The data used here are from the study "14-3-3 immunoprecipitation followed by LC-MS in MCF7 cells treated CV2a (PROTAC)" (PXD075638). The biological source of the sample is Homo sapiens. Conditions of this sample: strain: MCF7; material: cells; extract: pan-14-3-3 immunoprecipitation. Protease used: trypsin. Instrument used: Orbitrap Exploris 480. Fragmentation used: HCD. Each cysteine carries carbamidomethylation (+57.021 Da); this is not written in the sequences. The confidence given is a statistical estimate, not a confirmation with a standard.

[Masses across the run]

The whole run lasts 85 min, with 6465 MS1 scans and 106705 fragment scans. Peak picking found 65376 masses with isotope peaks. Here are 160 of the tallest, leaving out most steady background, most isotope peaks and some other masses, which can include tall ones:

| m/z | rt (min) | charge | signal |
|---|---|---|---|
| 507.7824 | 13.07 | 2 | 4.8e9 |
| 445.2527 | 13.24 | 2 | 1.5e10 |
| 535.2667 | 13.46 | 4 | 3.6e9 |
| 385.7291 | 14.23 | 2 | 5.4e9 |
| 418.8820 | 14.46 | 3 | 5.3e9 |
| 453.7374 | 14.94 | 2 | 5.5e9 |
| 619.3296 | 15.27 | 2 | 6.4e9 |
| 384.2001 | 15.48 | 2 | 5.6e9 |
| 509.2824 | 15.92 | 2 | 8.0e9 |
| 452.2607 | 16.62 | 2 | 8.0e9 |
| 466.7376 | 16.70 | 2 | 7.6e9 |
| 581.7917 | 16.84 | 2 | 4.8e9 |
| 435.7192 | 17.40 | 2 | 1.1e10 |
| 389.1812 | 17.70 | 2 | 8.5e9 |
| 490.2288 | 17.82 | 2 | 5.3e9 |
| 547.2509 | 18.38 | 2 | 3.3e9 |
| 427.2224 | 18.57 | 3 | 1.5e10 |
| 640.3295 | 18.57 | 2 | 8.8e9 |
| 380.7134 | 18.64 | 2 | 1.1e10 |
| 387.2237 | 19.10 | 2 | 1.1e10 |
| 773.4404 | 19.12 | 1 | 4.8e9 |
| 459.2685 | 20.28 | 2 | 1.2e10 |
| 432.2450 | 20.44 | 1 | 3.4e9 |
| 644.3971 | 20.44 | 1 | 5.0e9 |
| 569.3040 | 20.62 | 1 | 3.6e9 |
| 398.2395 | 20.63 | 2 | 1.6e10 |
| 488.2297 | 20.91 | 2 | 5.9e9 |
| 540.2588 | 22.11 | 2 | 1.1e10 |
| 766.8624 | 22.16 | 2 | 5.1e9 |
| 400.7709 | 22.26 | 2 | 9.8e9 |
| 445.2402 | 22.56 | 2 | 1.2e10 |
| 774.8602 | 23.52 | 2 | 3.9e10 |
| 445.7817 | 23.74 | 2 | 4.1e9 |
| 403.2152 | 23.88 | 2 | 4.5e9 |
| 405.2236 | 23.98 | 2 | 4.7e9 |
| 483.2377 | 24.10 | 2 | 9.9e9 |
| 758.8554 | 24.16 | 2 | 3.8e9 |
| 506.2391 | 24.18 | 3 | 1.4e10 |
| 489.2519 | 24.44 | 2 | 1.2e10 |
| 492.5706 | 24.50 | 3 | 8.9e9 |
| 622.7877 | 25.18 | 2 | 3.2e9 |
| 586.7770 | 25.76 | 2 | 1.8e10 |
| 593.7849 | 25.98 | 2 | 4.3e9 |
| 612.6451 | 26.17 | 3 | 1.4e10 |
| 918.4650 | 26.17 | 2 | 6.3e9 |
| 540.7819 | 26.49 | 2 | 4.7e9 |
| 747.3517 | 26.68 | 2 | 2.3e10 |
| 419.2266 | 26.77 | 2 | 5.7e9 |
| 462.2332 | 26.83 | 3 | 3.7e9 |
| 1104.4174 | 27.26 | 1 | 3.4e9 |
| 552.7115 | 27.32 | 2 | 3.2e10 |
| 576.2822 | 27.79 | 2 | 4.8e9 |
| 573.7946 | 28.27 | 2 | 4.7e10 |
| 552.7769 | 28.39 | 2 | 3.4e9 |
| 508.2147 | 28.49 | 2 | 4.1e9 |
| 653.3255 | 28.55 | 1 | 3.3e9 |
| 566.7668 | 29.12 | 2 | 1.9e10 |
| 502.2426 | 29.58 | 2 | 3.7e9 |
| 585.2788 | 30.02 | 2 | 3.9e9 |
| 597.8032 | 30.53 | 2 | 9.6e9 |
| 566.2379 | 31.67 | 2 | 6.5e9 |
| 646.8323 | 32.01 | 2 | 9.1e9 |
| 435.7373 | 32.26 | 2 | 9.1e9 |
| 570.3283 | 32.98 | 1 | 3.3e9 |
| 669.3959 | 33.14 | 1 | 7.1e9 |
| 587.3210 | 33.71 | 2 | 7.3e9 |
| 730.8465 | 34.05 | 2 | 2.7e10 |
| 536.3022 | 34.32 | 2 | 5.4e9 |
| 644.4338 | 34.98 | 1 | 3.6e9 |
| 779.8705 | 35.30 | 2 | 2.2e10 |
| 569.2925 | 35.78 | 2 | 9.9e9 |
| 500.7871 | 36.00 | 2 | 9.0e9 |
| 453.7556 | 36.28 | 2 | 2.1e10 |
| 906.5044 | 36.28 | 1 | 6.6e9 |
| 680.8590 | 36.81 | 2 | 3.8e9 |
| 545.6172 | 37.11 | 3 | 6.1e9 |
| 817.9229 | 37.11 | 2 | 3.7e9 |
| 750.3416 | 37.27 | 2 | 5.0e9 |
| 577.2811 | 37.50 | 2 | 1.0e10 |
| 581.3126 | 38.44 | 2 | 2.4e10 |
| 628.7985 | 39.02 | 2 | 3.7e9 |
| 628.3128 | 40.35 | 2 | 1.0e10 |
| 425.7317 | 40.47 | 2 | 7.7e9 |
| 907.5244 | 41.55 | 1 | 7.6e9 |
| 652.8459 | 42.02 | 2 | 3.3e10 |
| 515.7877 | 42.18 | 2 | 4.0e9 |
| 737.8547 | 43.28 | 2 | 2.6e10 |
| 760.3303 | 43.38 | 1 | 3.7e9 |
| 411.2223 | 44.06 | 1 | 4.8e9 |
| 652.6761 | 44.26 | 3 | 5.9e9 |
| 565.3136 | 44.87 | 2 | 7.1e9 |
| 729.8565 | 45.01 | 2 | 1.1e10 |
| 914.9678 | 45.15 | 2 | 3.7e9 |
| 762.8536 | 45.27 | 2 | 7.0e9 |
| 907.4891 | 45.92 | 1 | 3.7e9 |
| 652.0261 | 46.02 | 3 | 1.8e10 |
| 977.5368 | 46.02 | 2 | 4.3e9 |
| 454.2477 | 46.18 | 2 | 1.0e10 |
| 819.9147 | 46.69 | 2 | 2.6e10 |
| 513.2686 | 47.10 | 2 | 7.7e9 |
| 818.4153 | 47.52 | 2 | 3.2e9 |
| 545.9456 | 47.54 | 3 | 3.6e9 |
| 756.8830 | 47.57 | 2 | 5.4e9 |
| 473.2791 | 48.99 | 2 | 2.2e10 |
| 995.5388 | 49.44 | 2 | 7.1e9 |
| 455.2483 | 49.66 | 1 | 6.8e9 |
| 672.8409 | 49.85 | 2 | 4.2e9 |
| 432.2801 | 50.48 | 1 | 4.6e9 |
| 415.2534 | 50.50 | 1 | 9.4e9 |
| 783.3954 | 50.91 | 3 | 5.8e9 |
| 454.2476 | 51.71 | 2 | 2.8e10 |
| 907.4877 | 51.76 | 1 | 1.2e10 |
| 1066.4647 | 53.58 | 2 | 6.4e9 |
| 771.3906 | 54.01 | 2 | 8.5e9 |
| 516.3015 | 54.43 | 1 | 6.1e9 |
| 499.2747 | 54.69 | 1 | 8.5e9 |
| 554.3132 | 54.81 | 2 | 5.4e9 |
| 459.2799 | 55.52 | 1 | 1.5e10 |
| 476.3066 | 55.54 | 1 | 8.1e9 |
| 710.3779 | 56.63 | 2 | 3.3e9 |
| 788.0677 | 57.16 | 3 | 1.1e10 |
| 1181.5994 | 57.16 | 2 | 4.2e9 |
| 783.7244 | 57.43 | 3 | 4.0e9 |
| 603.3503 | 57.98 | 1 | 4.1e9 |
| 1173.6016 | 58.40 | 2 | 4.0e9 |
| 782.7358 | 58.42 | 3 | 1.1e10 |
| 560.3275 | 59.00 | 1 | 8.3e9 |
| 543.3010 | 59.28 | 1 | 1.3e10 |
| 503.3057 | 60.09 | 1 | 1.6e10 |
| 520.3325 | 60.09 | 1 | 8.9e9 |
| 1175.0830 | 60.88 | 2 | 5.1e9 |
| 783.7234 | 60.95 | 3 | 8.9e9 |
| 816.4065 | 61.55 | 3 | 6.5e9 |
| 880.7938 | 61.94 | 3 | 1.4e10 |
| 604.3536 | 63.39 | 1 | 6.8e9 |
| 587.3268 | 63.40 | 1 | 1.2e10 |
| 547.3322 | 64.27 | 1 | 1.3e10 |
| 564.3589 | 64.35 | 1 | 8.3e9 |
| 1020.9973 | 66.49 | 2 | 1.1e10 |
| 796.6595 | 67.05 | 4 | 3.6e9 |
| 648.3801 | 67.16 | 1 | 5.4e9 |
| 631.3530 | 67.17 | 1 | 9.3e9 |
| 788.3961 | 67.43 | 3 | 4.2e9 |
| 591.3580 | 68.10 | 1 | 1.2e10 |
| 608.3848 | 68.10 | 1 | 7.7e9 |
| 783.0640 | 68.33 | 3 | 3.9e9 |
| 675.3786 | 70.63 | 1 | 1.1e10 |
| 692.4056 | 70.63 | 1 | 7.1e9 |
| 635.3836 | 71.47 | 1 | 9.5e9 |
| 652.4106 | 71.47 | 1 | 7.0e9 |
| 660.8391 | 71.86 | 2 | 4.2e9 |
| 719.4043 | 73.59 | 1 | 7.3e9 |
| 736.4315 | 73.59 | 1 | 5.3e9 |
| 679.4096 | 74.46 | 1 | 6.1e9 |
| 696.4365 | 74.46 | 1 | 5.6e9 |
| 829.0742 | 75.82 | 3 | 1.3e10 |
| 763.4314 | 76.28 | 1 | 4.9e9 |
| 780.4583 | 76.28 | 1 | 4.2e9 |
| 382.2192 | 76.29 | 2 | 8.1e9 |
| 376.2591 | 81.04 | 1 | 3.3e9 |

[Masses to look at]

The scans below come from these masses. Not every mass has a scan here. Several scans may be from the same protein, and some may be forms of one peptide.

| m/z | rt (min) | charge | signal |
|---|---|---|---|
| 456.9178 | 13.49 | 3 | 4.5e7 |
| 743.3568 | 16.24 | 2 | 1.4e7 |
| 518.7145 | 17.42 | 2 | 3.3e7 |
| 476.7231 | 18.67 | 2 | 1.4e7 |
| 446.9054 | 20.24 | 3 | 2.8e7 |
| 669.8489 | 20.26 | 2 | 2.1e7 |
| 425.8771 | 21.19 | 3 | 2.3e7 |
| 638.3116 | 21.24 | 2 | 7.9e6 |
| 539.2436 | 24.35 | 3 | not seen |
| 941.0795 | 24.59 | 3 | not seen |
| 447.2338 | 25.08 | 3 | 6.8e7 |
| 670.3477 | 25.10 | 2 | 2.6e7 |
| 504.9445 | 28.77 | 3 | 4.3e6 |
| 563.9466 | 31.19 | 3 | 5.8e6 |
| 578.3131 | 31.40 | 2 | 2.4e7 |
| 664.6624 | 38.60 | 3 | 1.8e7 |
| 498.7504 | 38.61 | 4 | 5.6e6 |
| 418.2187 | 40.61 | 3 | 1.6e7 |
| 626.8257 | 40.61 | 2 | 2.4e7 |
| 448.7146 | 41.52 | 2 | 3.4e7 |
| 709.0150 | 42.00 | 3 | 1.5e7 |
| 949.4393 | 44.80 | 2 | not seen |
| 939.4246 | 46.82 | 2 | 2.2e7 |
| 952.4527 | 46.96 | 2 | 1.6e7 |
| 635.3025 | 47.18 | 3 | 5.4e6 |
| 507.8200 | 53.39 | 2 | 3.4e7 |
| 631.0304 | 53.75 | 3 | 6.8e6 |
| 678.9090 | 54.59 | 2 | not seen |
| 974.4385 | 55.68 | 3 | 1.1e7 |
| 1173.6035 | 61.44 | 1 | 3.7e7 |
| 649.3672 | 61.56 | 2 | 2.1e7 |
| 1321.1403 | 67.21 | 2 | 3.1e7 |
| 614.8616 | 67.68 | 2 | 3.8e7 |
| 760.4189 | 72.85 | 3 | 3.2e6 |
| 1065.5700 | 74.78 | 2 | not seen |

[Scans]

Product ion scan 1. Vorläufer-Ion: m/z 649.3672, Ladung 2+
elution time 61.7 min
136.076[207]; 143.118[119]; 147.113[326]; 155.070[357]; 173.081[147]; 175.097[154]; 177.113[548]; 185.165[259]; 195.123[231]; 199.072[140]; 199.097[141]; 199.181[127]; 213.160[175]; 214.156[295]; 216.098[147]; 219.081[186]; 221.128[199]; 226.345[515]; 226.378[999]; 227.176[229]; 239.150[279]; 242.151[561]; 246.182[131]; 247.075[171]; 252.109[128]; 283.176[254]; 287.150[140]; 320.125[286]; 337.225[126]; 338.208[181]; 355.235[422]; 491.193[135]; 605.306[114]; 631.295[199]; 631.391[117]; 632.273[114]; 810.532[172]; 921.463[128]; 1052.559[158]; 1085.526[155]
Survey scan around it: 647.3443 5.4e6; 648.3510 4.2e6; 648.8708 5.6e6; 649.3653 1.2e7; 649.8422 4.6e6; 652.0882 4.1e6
Best candidate: unassigned

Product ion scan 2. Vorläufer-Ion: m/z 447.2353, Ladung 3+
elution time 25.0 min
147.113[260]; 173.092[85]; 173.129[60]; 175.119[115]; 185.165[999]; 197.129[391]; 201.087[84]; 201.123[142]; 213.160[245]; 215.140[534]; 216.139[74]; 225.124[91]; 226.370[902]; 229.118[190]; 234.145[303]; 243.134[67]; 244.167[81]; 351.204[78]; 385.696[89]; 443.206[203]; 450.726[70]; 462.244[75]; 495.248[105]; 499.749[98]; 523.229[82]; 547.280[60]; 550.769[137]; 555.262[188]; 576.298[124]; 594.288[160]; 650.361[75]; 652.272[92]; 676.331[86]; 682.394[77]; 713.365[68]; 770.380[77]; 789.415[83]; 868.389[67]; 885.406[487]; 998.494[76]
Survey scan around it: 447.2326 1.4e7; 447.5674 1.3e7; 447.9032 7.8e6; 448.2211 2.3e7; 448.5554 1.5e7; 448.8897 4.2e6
Best candidate: LVEIN(+0.98)GHNVESK
Chance of being right: 0.99
Could also be: none close
Assigned peaks:
147.113 y1
234.145 y2
576.298 y5
713.365 y6
770.380 y7
385.696 y7^2
885.406 y8
443.206 y8^2
998.494 y9
499.749 y9^2
213.160 b2
173.092 y3-H2O^2
868.389 y8-NH3
555.262 y10-H2O^2
185.165 a2
201.123 internal VE-CO
215.140 internal EI-CO
225.124 internal EI-H2O
229.118 internal VE
243.134 internal EI

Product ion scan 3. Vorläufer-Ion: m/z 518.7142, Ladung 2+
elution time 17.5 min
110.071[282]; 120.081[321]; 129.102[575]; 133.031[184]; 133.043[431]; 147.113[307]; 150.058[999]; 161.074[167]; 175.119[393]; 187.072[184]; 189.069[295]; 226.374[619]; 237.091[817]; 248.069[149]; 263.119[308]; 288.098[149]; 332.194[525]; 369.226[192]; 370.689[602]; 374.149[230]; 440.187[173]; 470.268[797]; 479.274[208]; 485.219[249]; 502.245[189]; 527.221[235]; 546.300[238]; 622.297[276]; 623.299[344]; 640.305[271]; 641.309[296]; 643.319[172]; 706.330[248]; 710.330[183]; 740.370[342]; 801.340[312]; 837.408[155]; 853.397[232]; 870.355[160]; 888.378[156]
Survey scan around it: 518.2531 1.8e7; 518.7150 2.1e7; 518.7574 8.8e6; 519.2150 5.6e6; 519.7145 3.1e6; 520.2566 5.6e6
Best candidate: SSQHSLCSM
Chance of being right: 0.99
Could also be: none close
Assigned peaks:
150.058 y1
237.091 y2
440.187 b4
527.221 b5
640.305 b6
622.297 b6-H2O
110.071 immonium H
133.043 immonium C(cam)

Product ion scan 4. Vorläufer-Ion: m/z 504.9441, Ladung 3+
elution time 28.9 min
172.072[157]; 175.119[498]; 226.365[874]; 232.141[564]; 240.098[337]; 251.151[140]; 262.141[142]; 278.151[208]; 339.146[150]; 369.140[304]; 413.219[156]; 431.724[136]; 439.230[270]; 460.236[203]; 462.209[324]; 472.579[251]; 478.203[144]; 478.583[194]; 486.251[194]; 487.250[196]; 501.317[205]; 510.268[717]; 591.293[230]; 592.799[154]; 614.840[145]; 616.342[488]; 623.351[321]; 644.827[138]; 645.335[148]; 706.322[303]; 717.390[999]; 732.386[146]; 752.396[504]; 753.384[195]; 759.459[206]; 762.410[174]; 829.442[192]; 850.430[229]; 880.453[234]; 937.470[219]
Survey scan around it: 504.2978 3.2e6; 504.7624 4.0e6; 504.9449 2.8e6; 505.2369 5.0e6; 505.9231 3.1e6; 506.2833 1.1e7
Best candidate: GNIHLKPSFSDGLK
Chance of being right: 0.90
Could also be: none close
Assigned peaks:
753.384 y7
850.430 y8
614.840 y11^2
172.072 b2

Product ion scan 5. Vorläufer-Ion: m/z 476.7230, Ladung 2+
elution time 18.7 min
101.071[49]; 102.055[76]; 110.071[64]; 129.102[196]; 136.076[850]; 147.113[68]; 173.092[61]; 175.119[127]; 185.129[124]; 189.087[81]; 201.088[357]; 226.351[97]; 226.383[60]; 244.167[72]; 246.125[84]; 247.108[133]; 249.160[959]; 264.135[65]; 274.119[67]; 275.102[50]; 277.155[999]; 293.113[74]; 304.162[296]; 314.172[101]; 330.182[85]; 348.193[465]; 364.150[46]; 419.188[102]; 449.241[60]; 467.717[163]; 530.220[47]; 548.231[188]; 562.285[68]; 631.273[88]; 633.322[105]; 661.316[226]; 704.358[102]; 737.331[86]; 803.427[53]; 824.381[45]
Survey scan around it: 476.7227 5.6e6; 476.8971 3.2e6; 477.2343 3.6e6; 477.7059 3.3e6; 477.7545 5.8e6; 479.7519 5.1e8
Best candidate: QYLEDER
Chance of being right: 0.99
Could also be: none close
Assigned peaks:
175.119 y1
304.162 y2
419.188 y3
548.231 y4
661.316 y5
824.381 y6
530.220 y4-H2O
274.119 b2-H2O
275.102 b2-NH3
631.273 b5-H2O
101.071 a1
264.135 a2
467.717 p-H2O^2
102.055 immonium E
136.076 immonium Y

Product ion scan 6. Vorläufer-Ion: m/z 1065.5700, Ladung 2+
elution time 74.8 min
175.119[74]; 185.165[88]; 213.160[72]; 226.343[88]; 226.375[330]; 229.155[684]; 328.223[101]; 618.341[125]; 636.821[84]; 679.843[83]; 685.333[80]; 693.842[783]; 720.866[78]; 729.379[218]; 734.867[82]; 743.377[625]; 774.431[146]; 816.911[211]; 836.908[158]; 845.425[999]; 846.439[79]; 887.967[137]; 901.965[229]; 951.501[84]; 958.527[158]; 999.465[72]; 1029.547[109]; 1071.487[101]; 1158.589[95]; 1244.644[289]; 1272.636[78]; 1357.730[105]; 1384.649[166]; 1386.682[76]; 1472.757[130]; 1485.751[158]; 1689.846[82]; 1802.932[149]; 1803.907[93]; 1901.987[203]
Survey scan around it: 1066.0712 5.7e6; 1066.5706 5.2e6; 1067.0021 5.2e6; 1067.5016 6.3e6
Best candidate: TELHLNHLAENNVFGIVPL
Chance of being right: 0.99
Could also be: none close
Assigned peaks:
229.155 y2
328.223 y3
845.425 b7
1029.547 b9
1158.589 b10
1272.636 b11
636.821 b11^2
1386.682 b12
693.842 b12^2
1485.751 b13
743.377 b13^2
816.911 b14^2
1689.846 b15
1802.932 b16
901.965 b16^2
1901.987 b17
951.501 b17^2
685.333 b12-NH3^2
734.867 b13-NH3^2
836.908 b15-NH3^2
1244.644 a11
185.165 internal IV-CO
213.160 internal IV

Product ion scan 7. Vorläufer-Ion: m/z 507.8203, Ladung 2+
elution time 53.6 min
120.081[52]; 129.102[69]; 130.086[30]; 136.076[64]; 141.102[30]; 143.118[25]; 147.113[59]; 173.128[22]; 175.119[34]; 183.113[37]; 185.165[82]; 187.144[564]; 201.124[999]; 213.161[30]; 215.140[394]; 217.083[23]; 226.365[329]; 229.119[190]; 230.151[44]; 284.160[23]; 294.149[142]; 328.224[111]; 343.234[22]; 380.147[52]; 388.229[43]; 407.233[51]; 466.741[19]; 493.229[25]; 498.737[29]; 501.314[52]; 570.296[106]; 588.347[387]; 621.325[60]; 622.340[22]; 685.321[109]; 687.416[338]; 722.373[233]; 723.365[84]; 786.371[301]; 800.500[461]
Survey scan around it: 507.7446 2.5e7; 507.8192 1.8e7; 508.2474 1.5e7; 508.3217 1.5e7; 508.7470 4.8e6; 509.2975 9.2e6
Best candidate: TLLVSLVNR
Chance of being right: 0.99
Could also be: none close
Assigned peaks:
175.119 y1
388.229 y3
501.314 y4
588.347 y5
687.416 y6
800.500 y7
215.140 b2
328.224 b3
187.144 a2
173.128 internal SL-CO
183.113 internal SL-H2O
185.165 internal LV-CO
201.124 internal SL
213.161 internal LV

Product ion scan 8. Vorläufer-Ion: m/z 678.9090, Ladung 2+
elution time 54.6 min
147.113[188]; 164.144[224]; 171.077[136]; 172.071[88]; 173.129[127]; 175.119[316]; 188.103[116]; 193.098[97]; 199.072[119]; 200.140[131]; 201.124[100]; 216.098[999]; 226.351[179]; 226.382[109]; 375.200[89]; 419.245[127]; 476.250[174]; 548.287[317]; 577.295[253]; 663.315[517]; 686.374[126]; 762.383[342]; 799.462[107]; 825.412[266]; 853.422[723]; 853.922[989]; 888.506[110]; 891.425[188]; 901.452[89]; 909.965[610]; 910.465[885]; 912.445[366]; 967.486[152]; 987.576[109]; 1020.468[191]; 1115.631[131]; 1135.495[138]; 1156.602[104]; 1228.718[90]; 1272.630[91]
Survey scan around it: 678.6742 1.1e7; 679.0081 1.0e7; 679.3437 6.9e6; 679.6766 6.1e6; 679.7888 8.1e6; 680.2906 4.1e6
Best candidate: KLQVDALIDTIK
Chance of being right: 0.85
Could also be: none close
Assigned peaks:
147.113 y1
888.506 y8
987.576 y9
1115.631 y10
1228.718 y11

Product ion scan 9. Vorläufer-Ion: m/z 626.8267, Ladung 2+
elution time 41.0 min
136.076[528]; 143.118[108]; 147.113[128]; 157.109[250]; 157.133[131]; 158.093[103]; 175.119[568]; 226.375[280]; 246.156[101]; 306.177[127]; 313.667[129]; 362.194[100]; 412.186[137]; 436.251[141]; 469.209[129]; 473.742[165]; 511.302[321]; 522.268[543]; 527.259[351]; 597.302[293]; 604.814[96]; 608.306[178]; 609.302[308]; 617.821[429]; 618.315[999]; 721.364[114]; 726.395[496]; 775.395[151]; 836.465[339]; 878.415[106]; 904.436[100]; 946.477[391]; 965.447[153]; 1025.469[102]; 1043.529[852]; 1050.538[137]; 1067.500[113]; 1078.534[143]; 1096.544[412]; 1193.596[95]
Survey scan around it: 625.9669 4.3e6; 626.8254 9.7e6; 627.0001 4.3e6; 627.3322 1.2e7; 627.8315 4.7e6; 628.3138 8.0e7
Best candidate: RPTGDFGFSLR
Chance of being right: 0.99
Could also be: none close
Assigned peaks:
175.119 y1
726.395 y6
1096.544 y10
527.259 b5
878.415 b8
965.447 b9
1078.534 b10
157.109 y1-H2O
158.093 y1-NH3
1050.538 a10
617.821 p-H2O^2
618.315 p-NH3^2

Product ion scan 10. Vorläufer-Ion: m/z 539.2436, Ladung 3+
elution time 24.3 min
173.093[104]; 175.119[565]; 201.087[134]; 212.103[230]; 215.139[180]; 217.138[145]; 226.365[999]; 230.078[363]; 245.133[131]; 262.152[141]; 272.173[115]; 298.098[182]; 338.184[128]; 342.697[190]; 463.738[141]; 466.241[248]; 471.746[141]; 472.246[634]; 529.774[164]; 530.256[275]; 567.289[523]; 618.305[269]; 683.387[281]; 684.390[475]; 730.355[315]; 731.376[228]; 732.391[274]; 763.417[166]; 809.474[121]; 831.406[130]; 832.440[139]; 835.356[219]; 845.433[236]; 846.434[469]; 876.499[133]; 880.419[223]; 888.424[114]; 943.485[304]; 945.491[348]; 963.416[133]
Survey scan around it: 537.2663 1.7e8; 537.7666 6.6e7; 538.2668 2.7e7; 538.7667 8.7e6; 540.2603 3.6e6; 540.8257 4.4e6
Best candidate: CHLDTTGTYTQYR
Chance of being right: 0.99
Could also be: none close
Assigned peaks:
175.119 y1
338.184 y2
466.241 y3
567.289 y4
730.355 y5
831.406 y6
888.424 y7
298.098 b2

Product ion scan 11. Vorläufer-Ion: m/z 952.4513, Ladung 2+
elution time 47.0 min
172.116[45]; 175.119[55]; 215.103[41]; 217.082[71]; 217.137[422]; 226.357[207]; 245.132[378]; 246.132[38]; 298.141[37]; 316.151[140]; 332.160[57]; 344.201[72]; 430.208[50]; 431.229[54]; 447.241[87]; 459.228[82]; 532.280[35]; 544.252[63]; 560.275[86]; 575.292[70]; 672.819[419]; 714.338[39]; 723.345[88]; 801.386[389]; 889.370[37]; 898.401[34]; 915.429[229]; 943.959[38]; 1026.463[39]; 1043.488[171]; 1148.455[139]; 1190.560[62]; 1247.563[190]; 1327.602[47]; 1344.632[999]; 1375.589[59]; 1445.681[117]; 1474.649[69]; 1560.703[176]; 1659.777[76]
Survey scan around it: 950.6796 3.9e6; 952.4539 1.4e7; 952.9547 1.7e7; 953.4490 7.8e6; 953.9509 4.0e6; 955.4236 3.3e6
Best candidate: MIVDTPGFQNPEQGGSAR
Chance of being right: 0.99
Could also be: none close
Assigned peaks:
175.119 y1
575.292 y6
801.386 y8
915.429 y9
1043.488 y10
1190.560 y11
1344.632 y13
672.819 y13^2
1445.681 y14
723.345 y14^2
1560.703 y15
1659.777 y16
245.132 b2
344.201 b3
459.228 b4
560.275 b5
430.208 y5-NH3
898.401 y9-NH3
1026.463 y10-NH3
1327.602 y13-NH3
217.137 a2
532.280 a5
215.103 internal VD
217.082 internal DT
298.141 internal VDT-H2O
316.151 internal VDT
544.252 internal PGFQN

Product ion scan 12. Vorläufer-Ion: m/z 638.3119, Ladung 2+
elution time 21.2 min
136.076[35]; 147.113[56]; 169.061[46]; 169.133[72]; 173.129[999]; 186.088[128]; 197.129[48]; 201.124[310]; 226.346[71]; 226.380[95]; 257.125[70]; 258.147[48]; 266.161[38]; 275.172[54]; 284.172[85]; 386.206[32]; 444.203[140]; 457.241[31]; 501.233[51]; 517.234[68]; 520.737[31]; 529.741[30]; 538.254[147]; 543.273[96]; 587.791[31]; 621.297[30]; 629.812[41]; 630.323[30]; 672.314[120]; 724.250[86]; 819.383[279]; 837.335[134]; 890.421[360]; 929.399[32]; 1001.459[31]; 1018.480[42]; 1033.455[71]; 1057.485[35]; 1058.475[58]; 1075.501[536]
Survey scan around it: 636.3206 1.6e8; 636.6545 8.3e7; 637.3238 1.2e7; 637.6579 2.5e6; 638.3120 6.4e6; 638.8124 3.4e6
Best candidate: TVGQAFEVCHK
Chance of being right: 0.99
Could also be: none close
Assigned peaks:
147.113 y1
284.172 y2
444.203 y3
543.273 y4
672.314 y5
819.383 y6
890.421 y7
1018.480 y8
1075.501 y9
538.254 y9^2
587.791 y10^2
201.124 b2
258.147 b3
386.206 b4
457.241 b5
266.161 y2-H2O
1001.459 y8-NH3
501.233 y8-NH3^2
1057.485 y9-H2O
1058.475 y9-NH3
529.741 y9-NH3^2
173.129 a2
186.088 internal GQ
257.125 internal GQA

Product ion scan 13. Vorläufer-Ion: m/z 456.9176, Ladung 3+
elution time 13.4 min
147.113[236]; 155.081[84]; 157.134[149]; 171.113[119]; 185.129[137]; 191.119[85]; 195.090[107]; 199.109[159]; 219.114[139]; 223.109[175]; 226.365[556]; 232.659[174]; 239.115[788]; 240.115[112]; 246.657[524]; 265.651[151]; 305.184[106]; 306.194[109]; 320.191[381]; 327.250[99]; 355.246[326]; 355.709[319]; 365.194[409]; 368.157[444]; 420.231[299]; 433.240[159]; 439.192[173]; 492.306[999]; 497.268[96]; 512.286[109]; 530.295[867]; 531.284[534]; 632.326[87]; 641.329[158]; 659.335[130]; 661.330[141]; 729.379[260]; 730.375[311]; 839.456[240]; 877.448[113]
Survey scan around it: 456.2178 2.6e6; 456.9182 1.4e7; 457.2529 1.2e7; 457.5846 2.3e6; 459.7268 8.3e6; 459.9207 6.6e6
Best candidate: RVVHFAEPGAGTK
Chance of being right: 0.99
Could also be: none close
Assigned peaks:
147.113 y1
305.184 y3
433.240 y5
530.295 y6
265.651 y6^2
659.335 y7
730.375 y8
877.448 y9
355.246 b3
492.306 b4
246.657 b4^2
320.191 b5^2
355.709 b6^2
839.456 b7
420.231 b7^2
497.268 b9^2
512.286 y6-H2O
641.329 y7-H2O
327.250 a3
155.081 internal PG
191.119 internal FA-CO
219.114 internal FA

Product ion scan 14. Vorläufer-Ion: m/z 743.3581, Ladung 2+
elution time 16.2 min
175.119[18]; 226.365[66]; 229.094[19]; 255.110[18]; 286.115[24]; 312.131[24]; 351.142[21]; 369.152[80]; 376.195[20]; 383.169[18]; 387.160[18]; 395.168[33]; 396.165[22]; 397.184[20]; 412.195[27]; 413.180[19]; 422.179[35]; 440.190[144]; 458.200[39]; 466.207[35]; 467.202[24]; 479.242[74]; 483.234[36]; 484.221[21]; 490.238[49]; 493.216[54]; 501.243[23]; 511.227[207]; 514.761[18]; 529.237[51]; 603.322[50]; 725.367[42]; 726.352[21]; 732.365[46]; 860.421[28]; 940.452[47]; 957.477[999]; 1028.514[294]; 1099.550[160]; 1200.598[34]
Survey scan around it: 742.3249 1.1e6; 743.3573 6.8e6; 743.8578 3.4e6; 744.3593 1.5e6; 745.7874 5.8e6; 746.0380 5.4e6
Best candidate: GGGGGTAAPQELNNSR
Chance of being right: 0.99
Could also be: none close
Assigned peaks:
175.119 y1
376.195 y3
490.238 y4
603.322 y5
732.365 y6
860.421 y7
957.477 y8
479.242 y8^2
1028.514 y9
514.761 y9^2
1099.550 y10
1200.598 y11
229.094 b4
286.115 b5
387.160 b6
458.200 b7
529.237 b8
940.452 y8-NH3
369.152 b6-H2O
440.190 b7-H2O
511.227 b8-H2O
501.243 a8

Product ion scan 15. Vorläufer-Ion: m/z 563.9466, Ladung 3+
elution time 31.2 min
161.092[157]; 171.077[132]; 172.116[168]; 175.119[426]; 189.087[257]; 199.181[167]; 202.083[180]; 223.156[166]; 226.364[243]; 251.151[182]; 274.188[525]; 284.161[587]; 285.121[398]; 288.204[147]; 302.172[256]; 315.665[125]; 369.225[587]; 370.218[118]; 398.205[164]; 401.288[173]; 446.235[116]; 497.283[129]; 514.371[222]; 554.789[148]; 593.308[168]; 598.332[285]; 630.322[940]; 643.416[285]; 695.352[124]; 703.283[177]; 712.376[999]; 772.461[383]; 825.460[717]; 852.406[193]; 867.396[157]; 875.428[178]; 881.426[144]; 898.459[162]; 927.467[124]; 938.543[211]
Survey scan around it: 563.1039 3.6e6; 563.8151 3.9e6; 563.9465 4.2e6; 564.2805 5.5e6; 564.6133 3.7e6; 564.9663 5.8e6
Best candidate: ERECQSQEELLLR
Chance of being right: 0.99
Could also be: none close
Assigned peaks:
175.119 y1
288.204 y2
401.288 y3
514.371 y4
643.416 y5
772.461 y6
703.283 b5
Another precursor seems to contribute: TSLLNTQPPR, 2+, precursor 563.82. Ions: b2 189.087, b3 302.172, y3 369.225, y4 497.283, y5 598.332, y6 712.376, y7 825.460, y8 938.543

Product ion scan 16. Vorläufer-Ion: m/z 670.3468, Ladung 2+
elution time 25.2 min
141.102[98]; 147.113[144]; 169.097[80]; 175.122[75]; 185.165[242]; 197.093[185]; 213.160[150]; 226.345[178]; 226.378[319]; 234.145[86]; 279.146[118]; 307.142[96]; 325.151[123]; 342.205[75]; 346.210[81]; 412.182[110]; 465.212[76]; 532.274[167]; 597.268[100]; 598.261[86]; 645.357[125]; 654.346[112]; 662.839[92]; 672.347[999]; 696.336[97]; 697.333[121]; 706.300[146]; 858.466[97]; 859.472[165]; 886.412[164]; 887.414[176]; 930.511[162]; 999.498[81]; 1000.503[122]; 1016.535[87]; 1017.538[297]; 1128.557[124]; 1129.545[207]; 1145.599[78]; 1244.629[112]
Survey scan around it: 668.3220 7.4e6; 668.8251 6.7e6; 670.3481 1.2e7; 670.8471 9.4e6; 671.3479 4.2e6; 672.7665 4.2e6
Best candidate: LVEIN(+0.98)GHNVESK
Chance of being right: 0.40
Could also be: LVEINGHN(+0.98)VESK, probability 0.05
Assigned peaks, taking the likeliest candidate:
147.113 y1
234.145 y2
213.160 b2
342.205 b3
696.336 y6-NH3
185.165 a2

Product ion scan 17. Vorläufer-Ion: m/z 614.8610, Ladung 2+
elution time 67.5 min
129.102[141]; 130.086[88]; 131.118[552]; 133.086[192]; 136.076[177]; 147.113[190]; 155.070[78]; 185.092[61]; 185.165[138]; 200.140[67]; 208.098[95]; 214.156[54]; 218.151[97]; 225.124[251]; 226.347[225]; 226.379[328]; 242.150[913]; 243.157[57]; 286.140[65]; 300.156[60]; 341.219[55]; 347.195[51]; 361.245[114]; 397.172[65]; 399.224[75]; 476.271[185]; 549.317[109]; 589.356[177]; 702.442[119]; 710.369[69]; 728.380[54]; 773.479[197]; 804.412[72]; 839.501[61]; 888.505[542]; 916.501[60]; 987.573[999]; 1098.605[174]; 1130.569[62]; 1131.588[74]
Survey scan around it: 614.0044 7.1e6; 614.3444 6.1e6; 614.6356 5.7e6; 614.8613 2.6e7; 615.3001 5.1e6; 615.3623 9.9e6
Compared with scan 8, this peptide measures about 128.10 Da lighter. Shared peaks include scan 8's y1, y8 and y9.
Best candidate: LQVDALIDTIK
Chance of being right: 0.99
Could also be: none close
Assigned peaks:
147.113 y1
361.245 y3
476.271 y4
589.356 y5
702.442 y6
773.479 y7
888.505 y8
987.573 y9
242.150 b2
341.219 b3
129.102 y1-H2O
130.086 y1-NH3
1098.605 y10-NH3
549.317 y10-H2O^2
225.124 b2-NH3
214.156 a2
286.140 internal VDA
300.156 internal DAL
399.224 internal VDAL

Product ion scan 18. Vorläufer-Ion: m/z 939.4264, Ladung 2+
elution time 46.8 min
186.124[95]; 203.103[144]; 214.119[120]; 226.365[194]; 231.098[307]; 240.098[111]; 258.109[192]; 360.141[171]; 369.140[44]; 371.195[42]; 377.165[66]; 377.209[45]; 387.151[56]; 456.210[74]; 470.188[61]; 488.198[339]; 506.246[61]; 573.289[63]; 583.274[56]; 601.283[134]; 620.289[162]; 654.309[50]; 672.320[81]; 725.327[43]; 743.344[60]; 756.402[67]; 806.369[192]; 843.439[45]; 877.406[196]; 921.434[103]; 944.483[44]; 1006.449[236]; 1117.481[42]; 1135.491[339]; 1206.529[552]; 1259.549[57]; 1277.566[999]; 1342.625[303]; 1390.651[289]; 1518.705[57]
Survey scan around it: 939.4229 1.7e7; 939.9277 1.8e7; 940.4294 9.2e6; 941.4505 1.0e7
Best candidate: TEEQIAAEEAWNETEK
Chance of being right: 0.99
Could also be: none close
Assigned peaks:
506.246 y4
620.289 y5
806.369 y6
877.406 y7
1006.449 y8
1135.491 y9
1206.529 y10
1277.566 y11
1390.651 y12
1518.705 y13
231.098 b2
360.141 b3
488.198 b4
601.283 b5
672.320 b6
1117.481 y9-H2O
1259.549 y11-H2O
470.188 b4-H2O
583.274 b5-H2O
654.309 b6-H2O
203.103 a2
573.289 a5
240.098 internal EQ-H2O
258.109 internal EQ
369.140 internal EEQ-H2O
371.195 internal EQI
387.151 internal EEQ

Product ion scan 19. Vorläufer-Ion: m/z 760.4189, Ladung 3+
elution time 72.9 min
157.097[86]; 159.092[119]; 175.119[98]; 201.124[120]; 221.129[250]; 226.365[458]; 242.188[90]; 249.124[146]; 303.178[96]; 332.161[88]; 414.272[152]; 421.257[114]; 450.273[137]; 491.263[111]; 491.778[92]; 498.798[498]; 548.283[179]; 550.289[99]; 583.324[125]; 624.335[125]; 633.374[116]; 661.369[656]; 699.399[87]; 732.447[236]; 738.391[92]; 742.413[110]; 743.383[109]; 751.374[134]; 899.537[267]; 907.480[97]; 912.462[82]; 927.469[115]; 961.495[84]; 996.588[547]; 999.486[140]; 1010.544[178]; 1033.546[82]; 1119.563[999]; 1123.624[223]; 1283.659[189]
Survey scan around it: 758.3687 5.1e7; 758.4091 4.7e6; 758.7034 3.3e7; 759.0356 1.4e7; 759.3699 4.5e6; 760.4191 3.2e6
Best candidate: SPPGPHGLGPLLCPPGAFLPGLK
Chance of being right: 0.90
Could also be: none close
Assigned peaks:
414.272 y4
899.537 y9
450.273 y9^2
996.588 y10
498.798 y10^2
743.383 b8
1010.544 b11
1123.624 b12
1283.659 b13
242.188 y2-H2O
157.097 a2
583.324 internal PPGAFL

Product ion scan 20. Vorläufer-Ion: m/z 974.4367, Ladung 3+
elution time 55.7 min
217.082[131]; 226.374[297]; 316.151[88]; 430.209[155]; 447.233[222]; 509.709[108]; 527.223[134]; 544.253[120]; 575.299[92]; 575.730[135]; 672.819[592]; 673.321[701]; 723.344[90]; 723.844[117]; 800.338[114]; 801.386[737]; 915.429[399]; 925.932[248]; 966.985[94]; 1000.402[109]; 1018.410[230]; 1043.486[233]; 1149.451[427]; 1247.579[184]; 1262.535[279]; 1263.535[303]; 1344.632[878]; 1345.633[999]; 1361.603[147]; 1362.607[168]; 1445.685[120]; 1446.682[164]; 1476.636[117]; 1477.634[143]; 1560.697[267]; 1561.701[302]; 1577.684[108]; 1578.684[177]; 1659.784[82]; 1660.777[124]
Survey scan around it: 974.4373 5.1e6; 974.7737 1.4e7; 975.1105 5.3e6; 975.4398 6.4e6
Against scan 11, this peptide measures about 1017.40 Da heavier. The peaks in common include that scan's y9, y10, y13, y13^2, y14, y14^2, y15 and y16. Moved by the same mass: that scan's b2 to 1262.535 (b11 here), b3 to 1361.603 (b12 here), b4 to 1476.636 (b13 here), b5 to 1577.684 (b14 here).
Best candidate: SSQHSLCSMMIVDTPGFQNPEQGGSAR
Chance of being right: 0.99
Could also be: none close
Assigned peaks:
447.233 y5
801.386 y8
915.429 y9
1043.486 y10
1247.579 y12
1344.632 y13
672.819 y13^2
1445.685 y14
723.344 y14^2
1560.697 y15
1659.784 y16
527.223 b5
800.338 b7
1018.410 b9
509.709 b9^2
1149.451 b10
1262.535 b11
1361.603 b12
1476.636 b13
1577.684 b14
430.209 y5-NH3
1000.402 b9-H2O
217.082 internal DT
316.151 internal VDT
544.253 internal PGFQN
673.321 y13^2 isotope
723.844 y14^2 isotope
1263.535 b11 isotope
1345.633 y13 isotope
1362.607 b12 isotope
1446.682 y14 isotope
1477.634 b13 isotope
1561.701 y15 isotope
1578.684 b14 isotope
1660.777 y16 isotope

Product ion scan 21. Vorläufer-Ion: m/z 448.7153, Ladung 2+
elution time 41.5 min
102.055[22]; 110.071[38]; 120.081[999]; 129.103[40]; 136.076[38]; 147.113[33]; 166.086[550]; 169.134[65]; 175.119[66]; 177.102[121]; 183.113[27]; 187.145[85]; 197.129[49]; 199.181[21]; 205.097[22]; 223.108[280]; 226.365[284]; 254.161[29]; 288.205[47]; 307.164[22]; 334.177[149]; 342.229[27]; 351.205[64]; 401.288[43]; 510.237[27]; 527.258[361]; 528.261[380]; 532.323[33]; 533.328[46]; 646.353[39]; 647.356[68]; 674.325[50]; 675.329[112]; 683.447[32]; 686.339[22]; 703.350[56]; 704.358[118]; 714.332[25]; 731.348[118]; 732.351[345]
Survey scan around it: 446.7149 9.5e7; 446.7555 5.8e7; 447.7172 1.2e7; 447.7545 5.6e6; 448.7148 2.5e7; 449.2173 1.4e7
Best candidate: RPTGDFGF
Chance of being right: 0.95
Could also be: none close
Assigned peaks:
166.086 y1
223.108 y2
254.161 b2
527.258 b5
674.325 b6
731.348 b7
205.097 y2-H2O
510.237 b5-NH3
703.350 a7
120.081 immonium F

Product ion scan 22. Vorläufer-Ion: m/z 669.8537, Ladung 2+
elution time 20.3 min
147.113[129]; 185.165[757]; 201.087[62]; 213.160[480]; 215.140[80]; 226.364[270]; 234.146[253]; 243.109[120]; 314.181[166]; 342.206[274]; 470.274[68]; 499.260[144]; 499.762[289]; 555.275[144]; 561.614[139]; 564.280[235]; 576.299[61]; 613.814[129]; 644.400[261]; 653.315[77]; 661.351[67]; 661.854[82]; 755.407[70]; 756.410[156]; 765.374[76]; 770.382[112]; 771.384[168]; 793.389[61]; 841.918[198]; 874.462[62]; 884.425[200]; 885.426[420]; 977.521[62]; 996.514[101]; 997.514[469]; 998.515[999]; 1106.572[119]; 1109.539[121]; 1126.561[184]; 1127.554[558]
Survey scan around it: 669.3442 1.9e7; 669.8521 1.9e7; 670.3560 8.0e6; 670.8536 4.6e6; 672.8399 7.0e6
Against scan 2, the neutral mass is about 0.99 Da lighter. Recurring here: that scan's b2, y1, y2, y5 and y7. Shifted by that mass, divided by the ion's charge: that scan's y8 to 884.425, y9 to 997.514, y9^2 to 499.260.
Best candidate: LVEINGHNVESK
Chance of being right: 0.99
Could also be: none close
Assigned peaks:
147.113 y1
234.146 y2
576.299 y5
770.382 y7
884.425 y8
997.514 y9
499.260 y9^2
1126.561 y10
213.160 b2
342.206 b3
1109.539 y10-NH3
555.275 y10-NH3^2
185.165 a2
661.351 p-NH3^2
661.854 p-NH3^2 isotope

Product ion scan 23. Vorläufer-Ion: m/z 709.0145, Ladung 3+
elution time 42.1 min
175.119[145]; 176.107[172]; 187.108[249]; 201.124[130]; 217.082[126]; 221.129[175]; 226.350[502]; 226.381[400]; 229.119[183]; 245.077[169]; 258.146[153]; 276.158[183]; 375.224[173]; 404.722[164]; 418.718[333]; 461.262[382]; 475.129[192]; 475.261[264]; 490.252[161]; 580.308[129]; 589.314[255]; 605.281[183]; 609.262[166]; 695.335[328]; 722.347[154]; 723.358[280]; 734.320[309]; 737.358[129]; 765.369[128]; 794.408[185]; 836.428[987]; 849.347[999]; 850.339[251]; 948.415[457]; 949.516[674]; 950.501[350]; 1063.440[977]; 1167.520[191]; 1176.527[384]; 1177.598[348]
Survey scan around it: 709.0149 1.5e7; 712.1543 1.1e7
Best candidate: VKLDHDGAILDVDEDDVEK
Chance of being right: 0.99
Could also be: none close
Assigned peaks:
276.158 y2
375.224 y3
490.252 y4
605.281 y5
734.320 y6
849.347 y7
948.415 y8
1063.440 y9
1176.527 y10
836.428 b8
418.718 b8^2
949.516 b9
475.261 b9^2
589.314 b11^2
258.146 y2-H2O
580.308 b11-H2O^2
201.124 internal LD-CO
217.082 internal DE-CO
229.119 internal LD
245.077 internal DE
475.129 internal DEDD

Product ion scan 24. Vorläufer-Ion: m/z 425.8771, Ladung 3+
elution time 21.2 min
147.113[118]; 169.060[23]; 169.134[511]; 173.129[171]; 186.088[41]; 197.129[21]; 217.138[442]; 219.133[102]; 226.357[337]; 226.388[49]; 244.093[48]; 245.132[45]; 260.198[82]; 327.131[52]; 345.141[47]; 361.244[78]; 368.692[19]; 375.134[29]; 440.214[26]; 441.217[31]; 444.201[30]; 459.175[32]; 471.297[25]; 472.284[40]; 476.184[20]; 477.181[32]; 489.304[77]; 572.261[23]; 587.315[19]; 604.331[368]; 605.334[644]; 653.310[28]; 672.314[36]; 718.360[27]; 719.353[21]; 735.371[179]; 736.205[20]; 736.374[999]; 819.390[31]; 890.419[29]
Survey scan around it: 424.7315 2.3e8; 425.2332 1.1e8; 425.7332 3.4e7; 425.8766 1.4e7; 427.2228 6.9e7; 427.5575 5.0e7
The same neutral mass as scan 12, in a different charge state and at about the same time. The peaks in common include scan 12's y1, y3, y5, y6 and y7.
Best candidate: TVGQAFEVCHK
Chance of being right: 0.90
Could also be: none close
Assigned peaks:
147.113 y1
444.201 y3
672.314 y5
819.390 y6
890.419 y7
440.214 b5-NH3
173.129 a2
Another precursor seems to contribute: IMDQTLK, 2+, precursor 424.73. Ions: b2 245.132, y2 260.198, y3 361.244, y4 489.304, y5 604.331, y6 735.371

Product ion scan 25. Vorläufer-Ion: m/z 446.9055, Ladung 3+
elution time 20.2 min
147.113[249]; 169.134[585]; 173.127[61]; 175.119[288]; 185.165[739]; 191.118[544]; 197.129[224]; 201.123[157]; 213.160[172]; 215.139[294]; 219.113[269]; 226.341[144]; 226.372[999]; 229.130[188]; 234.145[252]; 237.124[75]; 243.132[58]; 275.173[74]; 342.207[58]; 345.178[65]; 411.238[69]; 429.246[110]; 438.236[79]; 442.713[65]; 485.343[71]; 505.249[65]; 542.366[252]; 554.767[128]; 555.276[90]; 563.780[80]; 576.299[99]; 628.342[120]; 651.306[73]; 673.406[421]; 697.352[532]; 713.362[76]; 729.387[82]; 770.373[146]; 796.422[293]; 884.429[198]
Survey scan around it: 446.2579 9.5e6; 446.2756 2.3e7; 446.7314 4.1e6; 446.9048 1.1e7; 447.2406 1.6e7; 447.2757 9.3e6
The same neutral mass as scan 22, at another charge and at about the same time. The peaks in common include that scan's b2, b3, y1, y2, y5, y7 and y8.
Best candidate: LVEINGHNVESK
Chance of being right: 0.99
Could also be: none close
Assigned peaks:
147.113 y1
234.145 y2
576.299 y5
713.362 y6
770.373 y7
884.429 y8
442.713 y8^2
563.780 y10^2
213.160 b2
342.207 b3
345.178 y3-H2O
554.767 y10-H2O^2
185.165 a2

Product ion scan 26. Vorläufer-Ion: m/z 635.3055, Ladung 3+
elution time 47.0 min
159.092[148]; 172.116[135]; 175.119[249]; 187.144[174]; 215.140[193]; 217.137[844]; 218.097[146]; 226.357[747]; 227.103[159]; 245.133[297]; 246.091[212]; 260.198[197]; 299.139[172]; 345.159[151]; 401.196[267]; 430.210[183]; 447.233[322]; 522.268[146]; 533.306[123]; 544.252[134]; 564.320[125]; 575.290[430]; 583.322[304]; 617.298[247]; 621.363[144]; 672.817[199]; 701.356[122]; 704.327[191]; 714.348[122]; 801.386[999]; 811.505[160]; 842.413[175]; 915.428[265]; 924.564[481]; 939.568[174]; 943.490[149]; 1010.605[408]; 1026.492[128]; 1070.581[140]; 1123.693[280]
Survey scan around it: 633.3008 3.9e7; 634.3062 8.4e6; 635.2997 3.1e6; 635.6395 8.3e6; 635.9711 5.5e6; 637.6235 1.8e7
Same neutral mass as scan 11, at another charge and at about the same time. The peaks in common include scan 11's b2, y1, y6, y8, y9 and y13^2.
Best candidate: MIVDTPGFQNPEQGGSAR
Chance of being right: 0.99
Could also be: none close
Assigned peaks:
175.119 y1
447.233 y5
575.290 y6
704.327 y7
801.386 y8
401.196 y8^2
915.428 y9
672.817 y13^2
245.133 b2
714.348 b7
430.210 y5-NH3
217.137 a2
227.103 internal PE
544.252 internal PGFQN

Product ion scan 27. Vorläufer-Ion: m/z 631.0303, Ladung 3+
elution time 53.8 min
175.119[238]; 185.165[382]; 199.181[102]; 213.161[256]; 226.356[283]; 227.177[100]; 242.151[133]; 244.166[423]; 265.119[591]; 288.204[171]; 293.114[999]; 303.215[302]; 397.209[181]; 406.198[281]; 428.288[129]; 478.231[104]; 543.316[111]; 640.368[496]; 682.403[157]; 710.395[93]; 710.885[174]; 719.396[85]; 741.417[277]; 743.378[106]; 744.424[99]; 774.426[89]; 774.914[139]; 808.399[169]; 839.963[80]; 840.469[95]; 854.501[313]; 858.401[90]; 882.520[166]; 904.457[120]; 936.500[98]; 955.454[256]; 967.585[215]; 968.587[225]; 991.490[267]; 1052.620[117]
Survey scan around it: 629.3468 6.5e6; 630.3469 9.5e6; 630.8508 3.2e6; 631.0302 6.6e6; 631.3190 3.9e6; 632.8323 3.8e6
Best candidate: LVLQQQEGLSLGHSILR
Chance of being right: 0.90
Could also be: none close
Assigned peaks:
175.119 y1
288.204 y2
682.403 y6
882.520 y8
1052.620 y10
719.396 y13^2
839.963 y15^2
213.161 b2
710.395 y13-H2O^2
710.885 y13-NH3^2
774.426 y14-H2O^2
774.914 y14-NH3^2
185.165 a2
840.469 y15^2 isotope

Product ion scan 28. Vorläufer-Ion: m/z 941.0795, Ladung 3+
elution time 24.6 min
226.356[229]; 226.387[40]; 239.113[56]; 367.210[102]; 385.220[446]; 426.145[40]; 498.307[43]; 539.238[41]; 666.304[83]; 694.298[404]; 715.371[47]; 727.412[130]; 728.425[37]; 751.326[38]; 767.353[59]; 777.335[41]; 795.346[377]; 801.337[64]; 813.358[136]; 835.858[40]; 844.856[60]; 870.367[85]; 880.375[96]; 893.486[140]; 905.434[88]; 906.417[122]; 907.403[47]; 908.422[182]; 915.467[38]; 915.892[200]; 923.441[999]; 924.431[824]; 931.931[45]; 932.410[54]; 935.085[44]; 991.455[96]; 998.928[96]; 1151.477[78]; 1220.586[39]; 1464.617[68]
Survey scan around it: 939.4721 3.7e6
Best candidate: SRDESASETSTPSEHSAAPS(+79.97)PQVEVR
Chance of being right: 0.90
Could also be: none close
Assigned peaks:
727.412 y6
991.455 y8
1220.586 y11
1151.477 b11
1464.617 b14
801.337 b15^2
844.856 b16^2
880.375 b17^2
915.892 b18^2
385.220 y3-H2O
893.486 y8-H3PO4
835.858 b16-H2O^2
998.928 b20-H3PO4^2
908.422 p-H3PO4^3
935.085 p-H2O^3

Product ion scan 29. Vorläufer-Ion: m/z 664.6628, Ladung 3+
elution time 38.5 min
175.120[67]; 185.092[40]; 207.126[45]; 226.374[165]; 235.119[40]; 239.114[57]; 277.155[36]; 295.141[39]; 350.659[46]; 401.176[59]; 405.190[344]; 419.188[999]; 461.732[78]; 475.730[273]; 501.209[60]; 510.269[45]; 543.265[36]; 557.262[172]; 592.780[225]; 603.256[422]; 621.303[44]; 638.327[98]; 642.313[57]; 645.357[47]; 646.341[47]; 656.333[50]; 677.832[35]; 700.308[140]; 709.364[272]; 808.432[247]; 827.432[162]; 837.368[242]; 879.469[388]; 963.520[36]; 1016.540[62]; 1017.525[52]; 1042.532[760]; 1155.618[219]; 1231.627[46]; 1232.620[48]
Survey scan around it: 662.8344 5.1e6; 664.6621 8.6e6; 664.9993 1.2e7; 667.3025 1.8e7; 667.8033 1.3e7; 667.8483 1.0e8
Best candidate: REDMAPHIYAVAQTAYR
Chance of being right: 0.99
Could also be: none close
Assigned peaks:
175.120 y1
510.269 y4
638.327 y5
709.364 y6
808.432 y7
879.469 y8
1042.532 y9
1155.618 y10
401.176 b3
603.256 b5
700.308 b6
350.659 b6^2
837.368 b7
419.188 b7^2
475.730 b8^2
557.262 b9^2
592.780 b10^2
642.313 b11^2
677.832 b12^2
621.303 y5-NH3
207.126 internal PH-CO
235.119 internal PH
277.155 internal IY

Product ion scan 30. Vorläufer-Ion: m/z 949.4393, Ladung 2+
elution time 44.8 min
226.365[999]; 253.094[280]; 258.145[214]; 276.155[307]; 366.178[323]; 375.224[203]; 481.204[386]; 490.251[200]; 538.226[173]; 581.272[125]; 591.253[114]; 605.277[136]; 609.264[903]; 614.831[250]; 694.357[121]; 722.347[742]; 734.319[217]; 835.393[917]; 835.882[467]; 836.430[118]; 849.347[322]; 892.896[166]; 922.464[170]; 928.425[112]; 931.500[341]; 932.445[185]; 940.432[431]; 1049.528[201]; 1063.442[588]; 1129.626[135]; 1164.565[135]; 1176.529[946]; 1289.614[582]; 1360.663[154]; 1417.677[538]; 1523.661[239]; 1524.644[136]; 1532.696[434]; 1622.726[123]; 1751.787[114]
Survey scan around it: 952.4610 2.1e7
Compared with scan 23, the neutral mass is about 227.16 Da lighter. Shared peaks include scan 23's y2, y3, y4, y5, y6, y7, y9 and y10. Moved by the same mass: scan 23's b8 to 609.264 (b6 here), b9 to 722.347 (b7 here).
Best candidate: LDHDGAILDVDEDDVEK
Chance of being right: 0.99
Could also be: none close
Assigned peaks:
276.155 y2
375.224 y3
490.251 y4
605.277 y5
734.319 y6
849.347 y7
1063.442 y9
1176.529 y10
1289.614 y11
1360.663 y12
1417.677 y13
1532.696 y14
892.896 y16^2
366.178 b3
481.204 b4
538.226 b5
609.264 b6
722.347 b7
1049.528 b10
1164.565 b11
1523.661 b14
1622.726 b15
258.145 y2-H2O
591.253 b6-H2O
932.445 b9-H2O
581.272 a6
694.357 a7
940.432 p-H2O^2
253.094 internal DH

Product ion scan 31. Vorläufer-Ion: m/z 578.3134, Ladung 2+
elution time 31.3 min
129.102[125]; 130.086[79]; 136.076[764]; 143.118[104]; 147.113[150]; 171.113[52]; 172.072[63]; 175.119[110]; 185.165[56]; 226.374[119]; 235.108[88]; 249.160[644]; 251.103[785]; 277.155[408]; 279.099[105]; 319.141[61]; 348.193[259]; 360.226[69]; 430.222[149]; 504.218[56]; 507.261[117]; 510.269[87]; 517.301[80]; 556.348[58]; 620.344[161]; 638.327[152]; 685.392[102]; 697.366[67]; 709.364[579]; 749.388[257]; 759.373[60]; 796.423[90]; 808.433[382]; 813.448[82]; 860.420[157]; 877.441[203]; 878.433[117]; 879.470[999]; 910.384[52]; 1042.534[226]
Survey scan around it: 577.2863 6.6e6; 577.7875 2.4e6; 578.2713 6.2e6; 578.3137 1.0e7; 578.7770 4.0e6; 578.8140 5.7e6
Compared with scan 29, the neutral mass is about 836.35 Da lighter. The peaks in common include that scan's y1, y4, y5, y6, y7, y8 and y9.
Best candidate: IYAVAQTAYR
Chance of being right: 0.99
Could also be: none close
Assigned peaks:
175.119 y1
510.269 y4
638.327 y5
709.364 y6
808.433 y7
879.470 y8
1042.534 y9
277.155 b2
348.193 b3
249.160 a2
143.118 internal AV-CO
171.113 internal AV
235.108 internal YA
136.076 immonium Y

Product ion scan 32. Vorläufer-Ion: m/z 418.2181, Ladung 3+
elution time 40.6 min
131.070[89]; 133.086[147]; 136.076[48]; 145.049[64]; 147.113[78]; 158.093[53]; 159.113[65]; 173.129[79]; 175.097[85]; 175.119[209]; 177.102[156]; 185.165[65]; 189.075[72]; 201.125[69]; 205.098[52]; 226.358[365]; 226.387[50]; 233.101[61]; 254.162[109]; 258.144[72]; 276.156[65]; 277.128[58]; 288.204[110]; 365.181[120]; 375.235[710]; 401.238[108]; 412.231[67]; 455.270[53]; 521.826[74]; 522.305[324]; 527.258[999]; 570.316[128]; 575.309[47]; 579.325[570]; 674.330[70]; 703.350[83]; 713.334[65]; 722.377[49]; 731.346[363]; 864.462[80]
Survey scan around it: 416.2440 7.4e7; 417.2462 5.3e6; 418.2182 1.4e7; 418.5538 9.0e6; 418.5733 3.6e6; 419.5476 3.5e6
Compared with scan 21, this peptide measures about 356.22 Da heavier. Recurring here: that scan's b2, b5, b6 and b7. Moved by the same mass: that scan's y1 to 522.305 (y4 here), y2 to 579.325 (y5 here).
Best candidate: RPTGDFGFSLR
Chance of being right: 0.99
Could also be: none close
Assigned peaks:
175.119 y1
288.204 y2
375.235 y3
522.305 y4
579.325 y5
254.162 b2
412.231 b4
527.258 b5
674.330 b6
731.346 b7
158.093 y1-NH3
713.334 b7-H2O
703.350 a7
173.129 internal SL-CO
177.102 internal FG-CO
201.125 internal SL
205.098 internal FG

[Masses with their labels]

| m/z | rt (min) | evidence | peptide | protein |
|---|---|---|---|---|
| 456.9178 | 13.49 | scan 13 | RVVHFAEPGAGTK | MYO18A |
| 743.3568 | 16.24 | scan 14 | GGGGGTAAPQELNNSR | CUEDC1 |
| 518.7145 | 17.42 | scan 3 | SSQHSLCSM | MYO18A |
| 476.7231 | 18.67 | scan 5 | QYLEDER | CUEDC1 |
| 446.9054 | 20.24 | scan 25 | LVEINGHNVESK | MYO18A |
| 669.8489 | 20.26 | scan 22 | LVEINGHNVESK | MYO18A |
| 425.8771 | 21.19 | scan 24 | TVGQAFEVCHK | NOS1AP |
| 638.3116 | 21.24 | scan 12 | TVGQAFEVCHK | NOS1AP |
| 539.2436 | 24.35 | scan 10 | CHLDTTGTYTQYR | ITGB4 |
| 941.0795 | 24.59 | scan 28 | SRDESASETSTPSEHSAAPS(+79.97)PQVEVR | MYO18A |
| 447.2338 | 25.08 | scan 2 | LVEIN(+0.98)GHNVESK | MYO18A |
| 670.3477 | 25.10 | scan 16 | LVEIN(+0.98)GHNVESK (only a guess) | MYO18A, if the peptide is right |
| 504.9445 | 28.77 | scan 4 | GNIHLKPSFSDGLK | ITGB4 |
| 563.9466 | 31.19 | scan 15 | ERECQSQEELLLR | ARHGEF28 |
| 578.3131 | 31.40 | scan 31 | IYAVAQTAYR | MYO18A |
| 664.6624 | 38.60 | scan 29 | REDMAPHIYAVAQTAYR | MYO18A |
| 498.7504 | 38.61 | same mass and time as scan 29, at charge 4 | REDMAPHIYAVAQTAYR | MYO18A |
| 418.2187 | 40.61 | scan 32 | RPTGDFGFSLR | MYO18A |
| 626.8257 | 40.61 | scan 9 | RPTGDFGFSLR | MYO18A |
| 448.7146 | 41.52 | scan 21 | RPTGDFGF | MYO18A |
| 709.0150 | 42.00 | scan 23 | VKLDHDGAILDVDEDDVEK | MYO18A |
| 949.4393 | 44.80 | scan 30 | LDHDGAILDVDEDDVEK | MYO18A |
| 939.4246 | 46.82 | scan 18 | TEEQIAAEEAWNETEK | MYO18A |
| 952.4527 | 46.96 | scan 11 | MIVDTPGFQNPEQGGSAR | MYO18A |
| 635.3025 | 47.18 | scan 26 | MIVDTPGFQNPEQGGSAR | MYO18A |
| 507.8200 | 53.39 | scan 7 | TLLVSLVNR | MYO18A |
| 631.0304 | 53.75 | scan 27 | LVLQQQEGLSLGHSILR | ARHGEF28 |
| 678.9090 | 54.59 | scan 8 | KLQVDALIDTIK | MYO18A |
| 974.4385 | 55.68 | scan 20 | SSQHSLCSMMIVDTPGFQNPEQGGSAR | MYO18A |
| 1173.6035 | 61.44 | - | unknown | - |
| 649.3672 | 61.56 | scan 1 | unknown | - |
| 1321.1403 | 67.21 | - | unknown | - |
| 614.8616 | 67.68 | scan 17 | LQVDALIDTIK | MYO18A |
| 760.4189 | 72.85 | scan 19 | SPPGPHGLGPLLCPPGAFLPGLK | NOTCH3 |
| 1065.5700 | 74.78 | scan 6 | TELHLNHLAENNVFGIVPL | MYO18A |

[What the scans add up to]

- Scans 2, 3, 6, 7, 8, 9, 11, 13, 17, 18, 20, 21, 22, 23, 25, 26, 28, 29, 30, 31 and 32: 17 peptides of Unconventional myosin-XVIIIa (MYO18A, Q92614). These scans cover residues 145-170, 226-236, 252-264, 276-287, 336-351, 380-398, 467-483, 611-629, 765-773, 777-803 and 1026-1037 of its 2054 residues. Scan 16 may belong here too.
- Scans 4 and 10: 2 peptides of Integrin beta-4 (ITGB4, P16144). These scans cover residues 288-300 and 432-445 of its 1822 residues.
- Scans 5 and 14: 2 peptides of CUE domain-containing protein 1 (CUEDC1, Q9NWM3). These scans cover residues 22-37 and 229-235 of its 386 residues.
- Scans 15 and 27: 2 peptides of Rho guanine nucleotide exchange factor 28 (ARHGEF28, Q8N1W1). These scans cover residues 1402-1418 and 1476-1488 of its 1705 residues.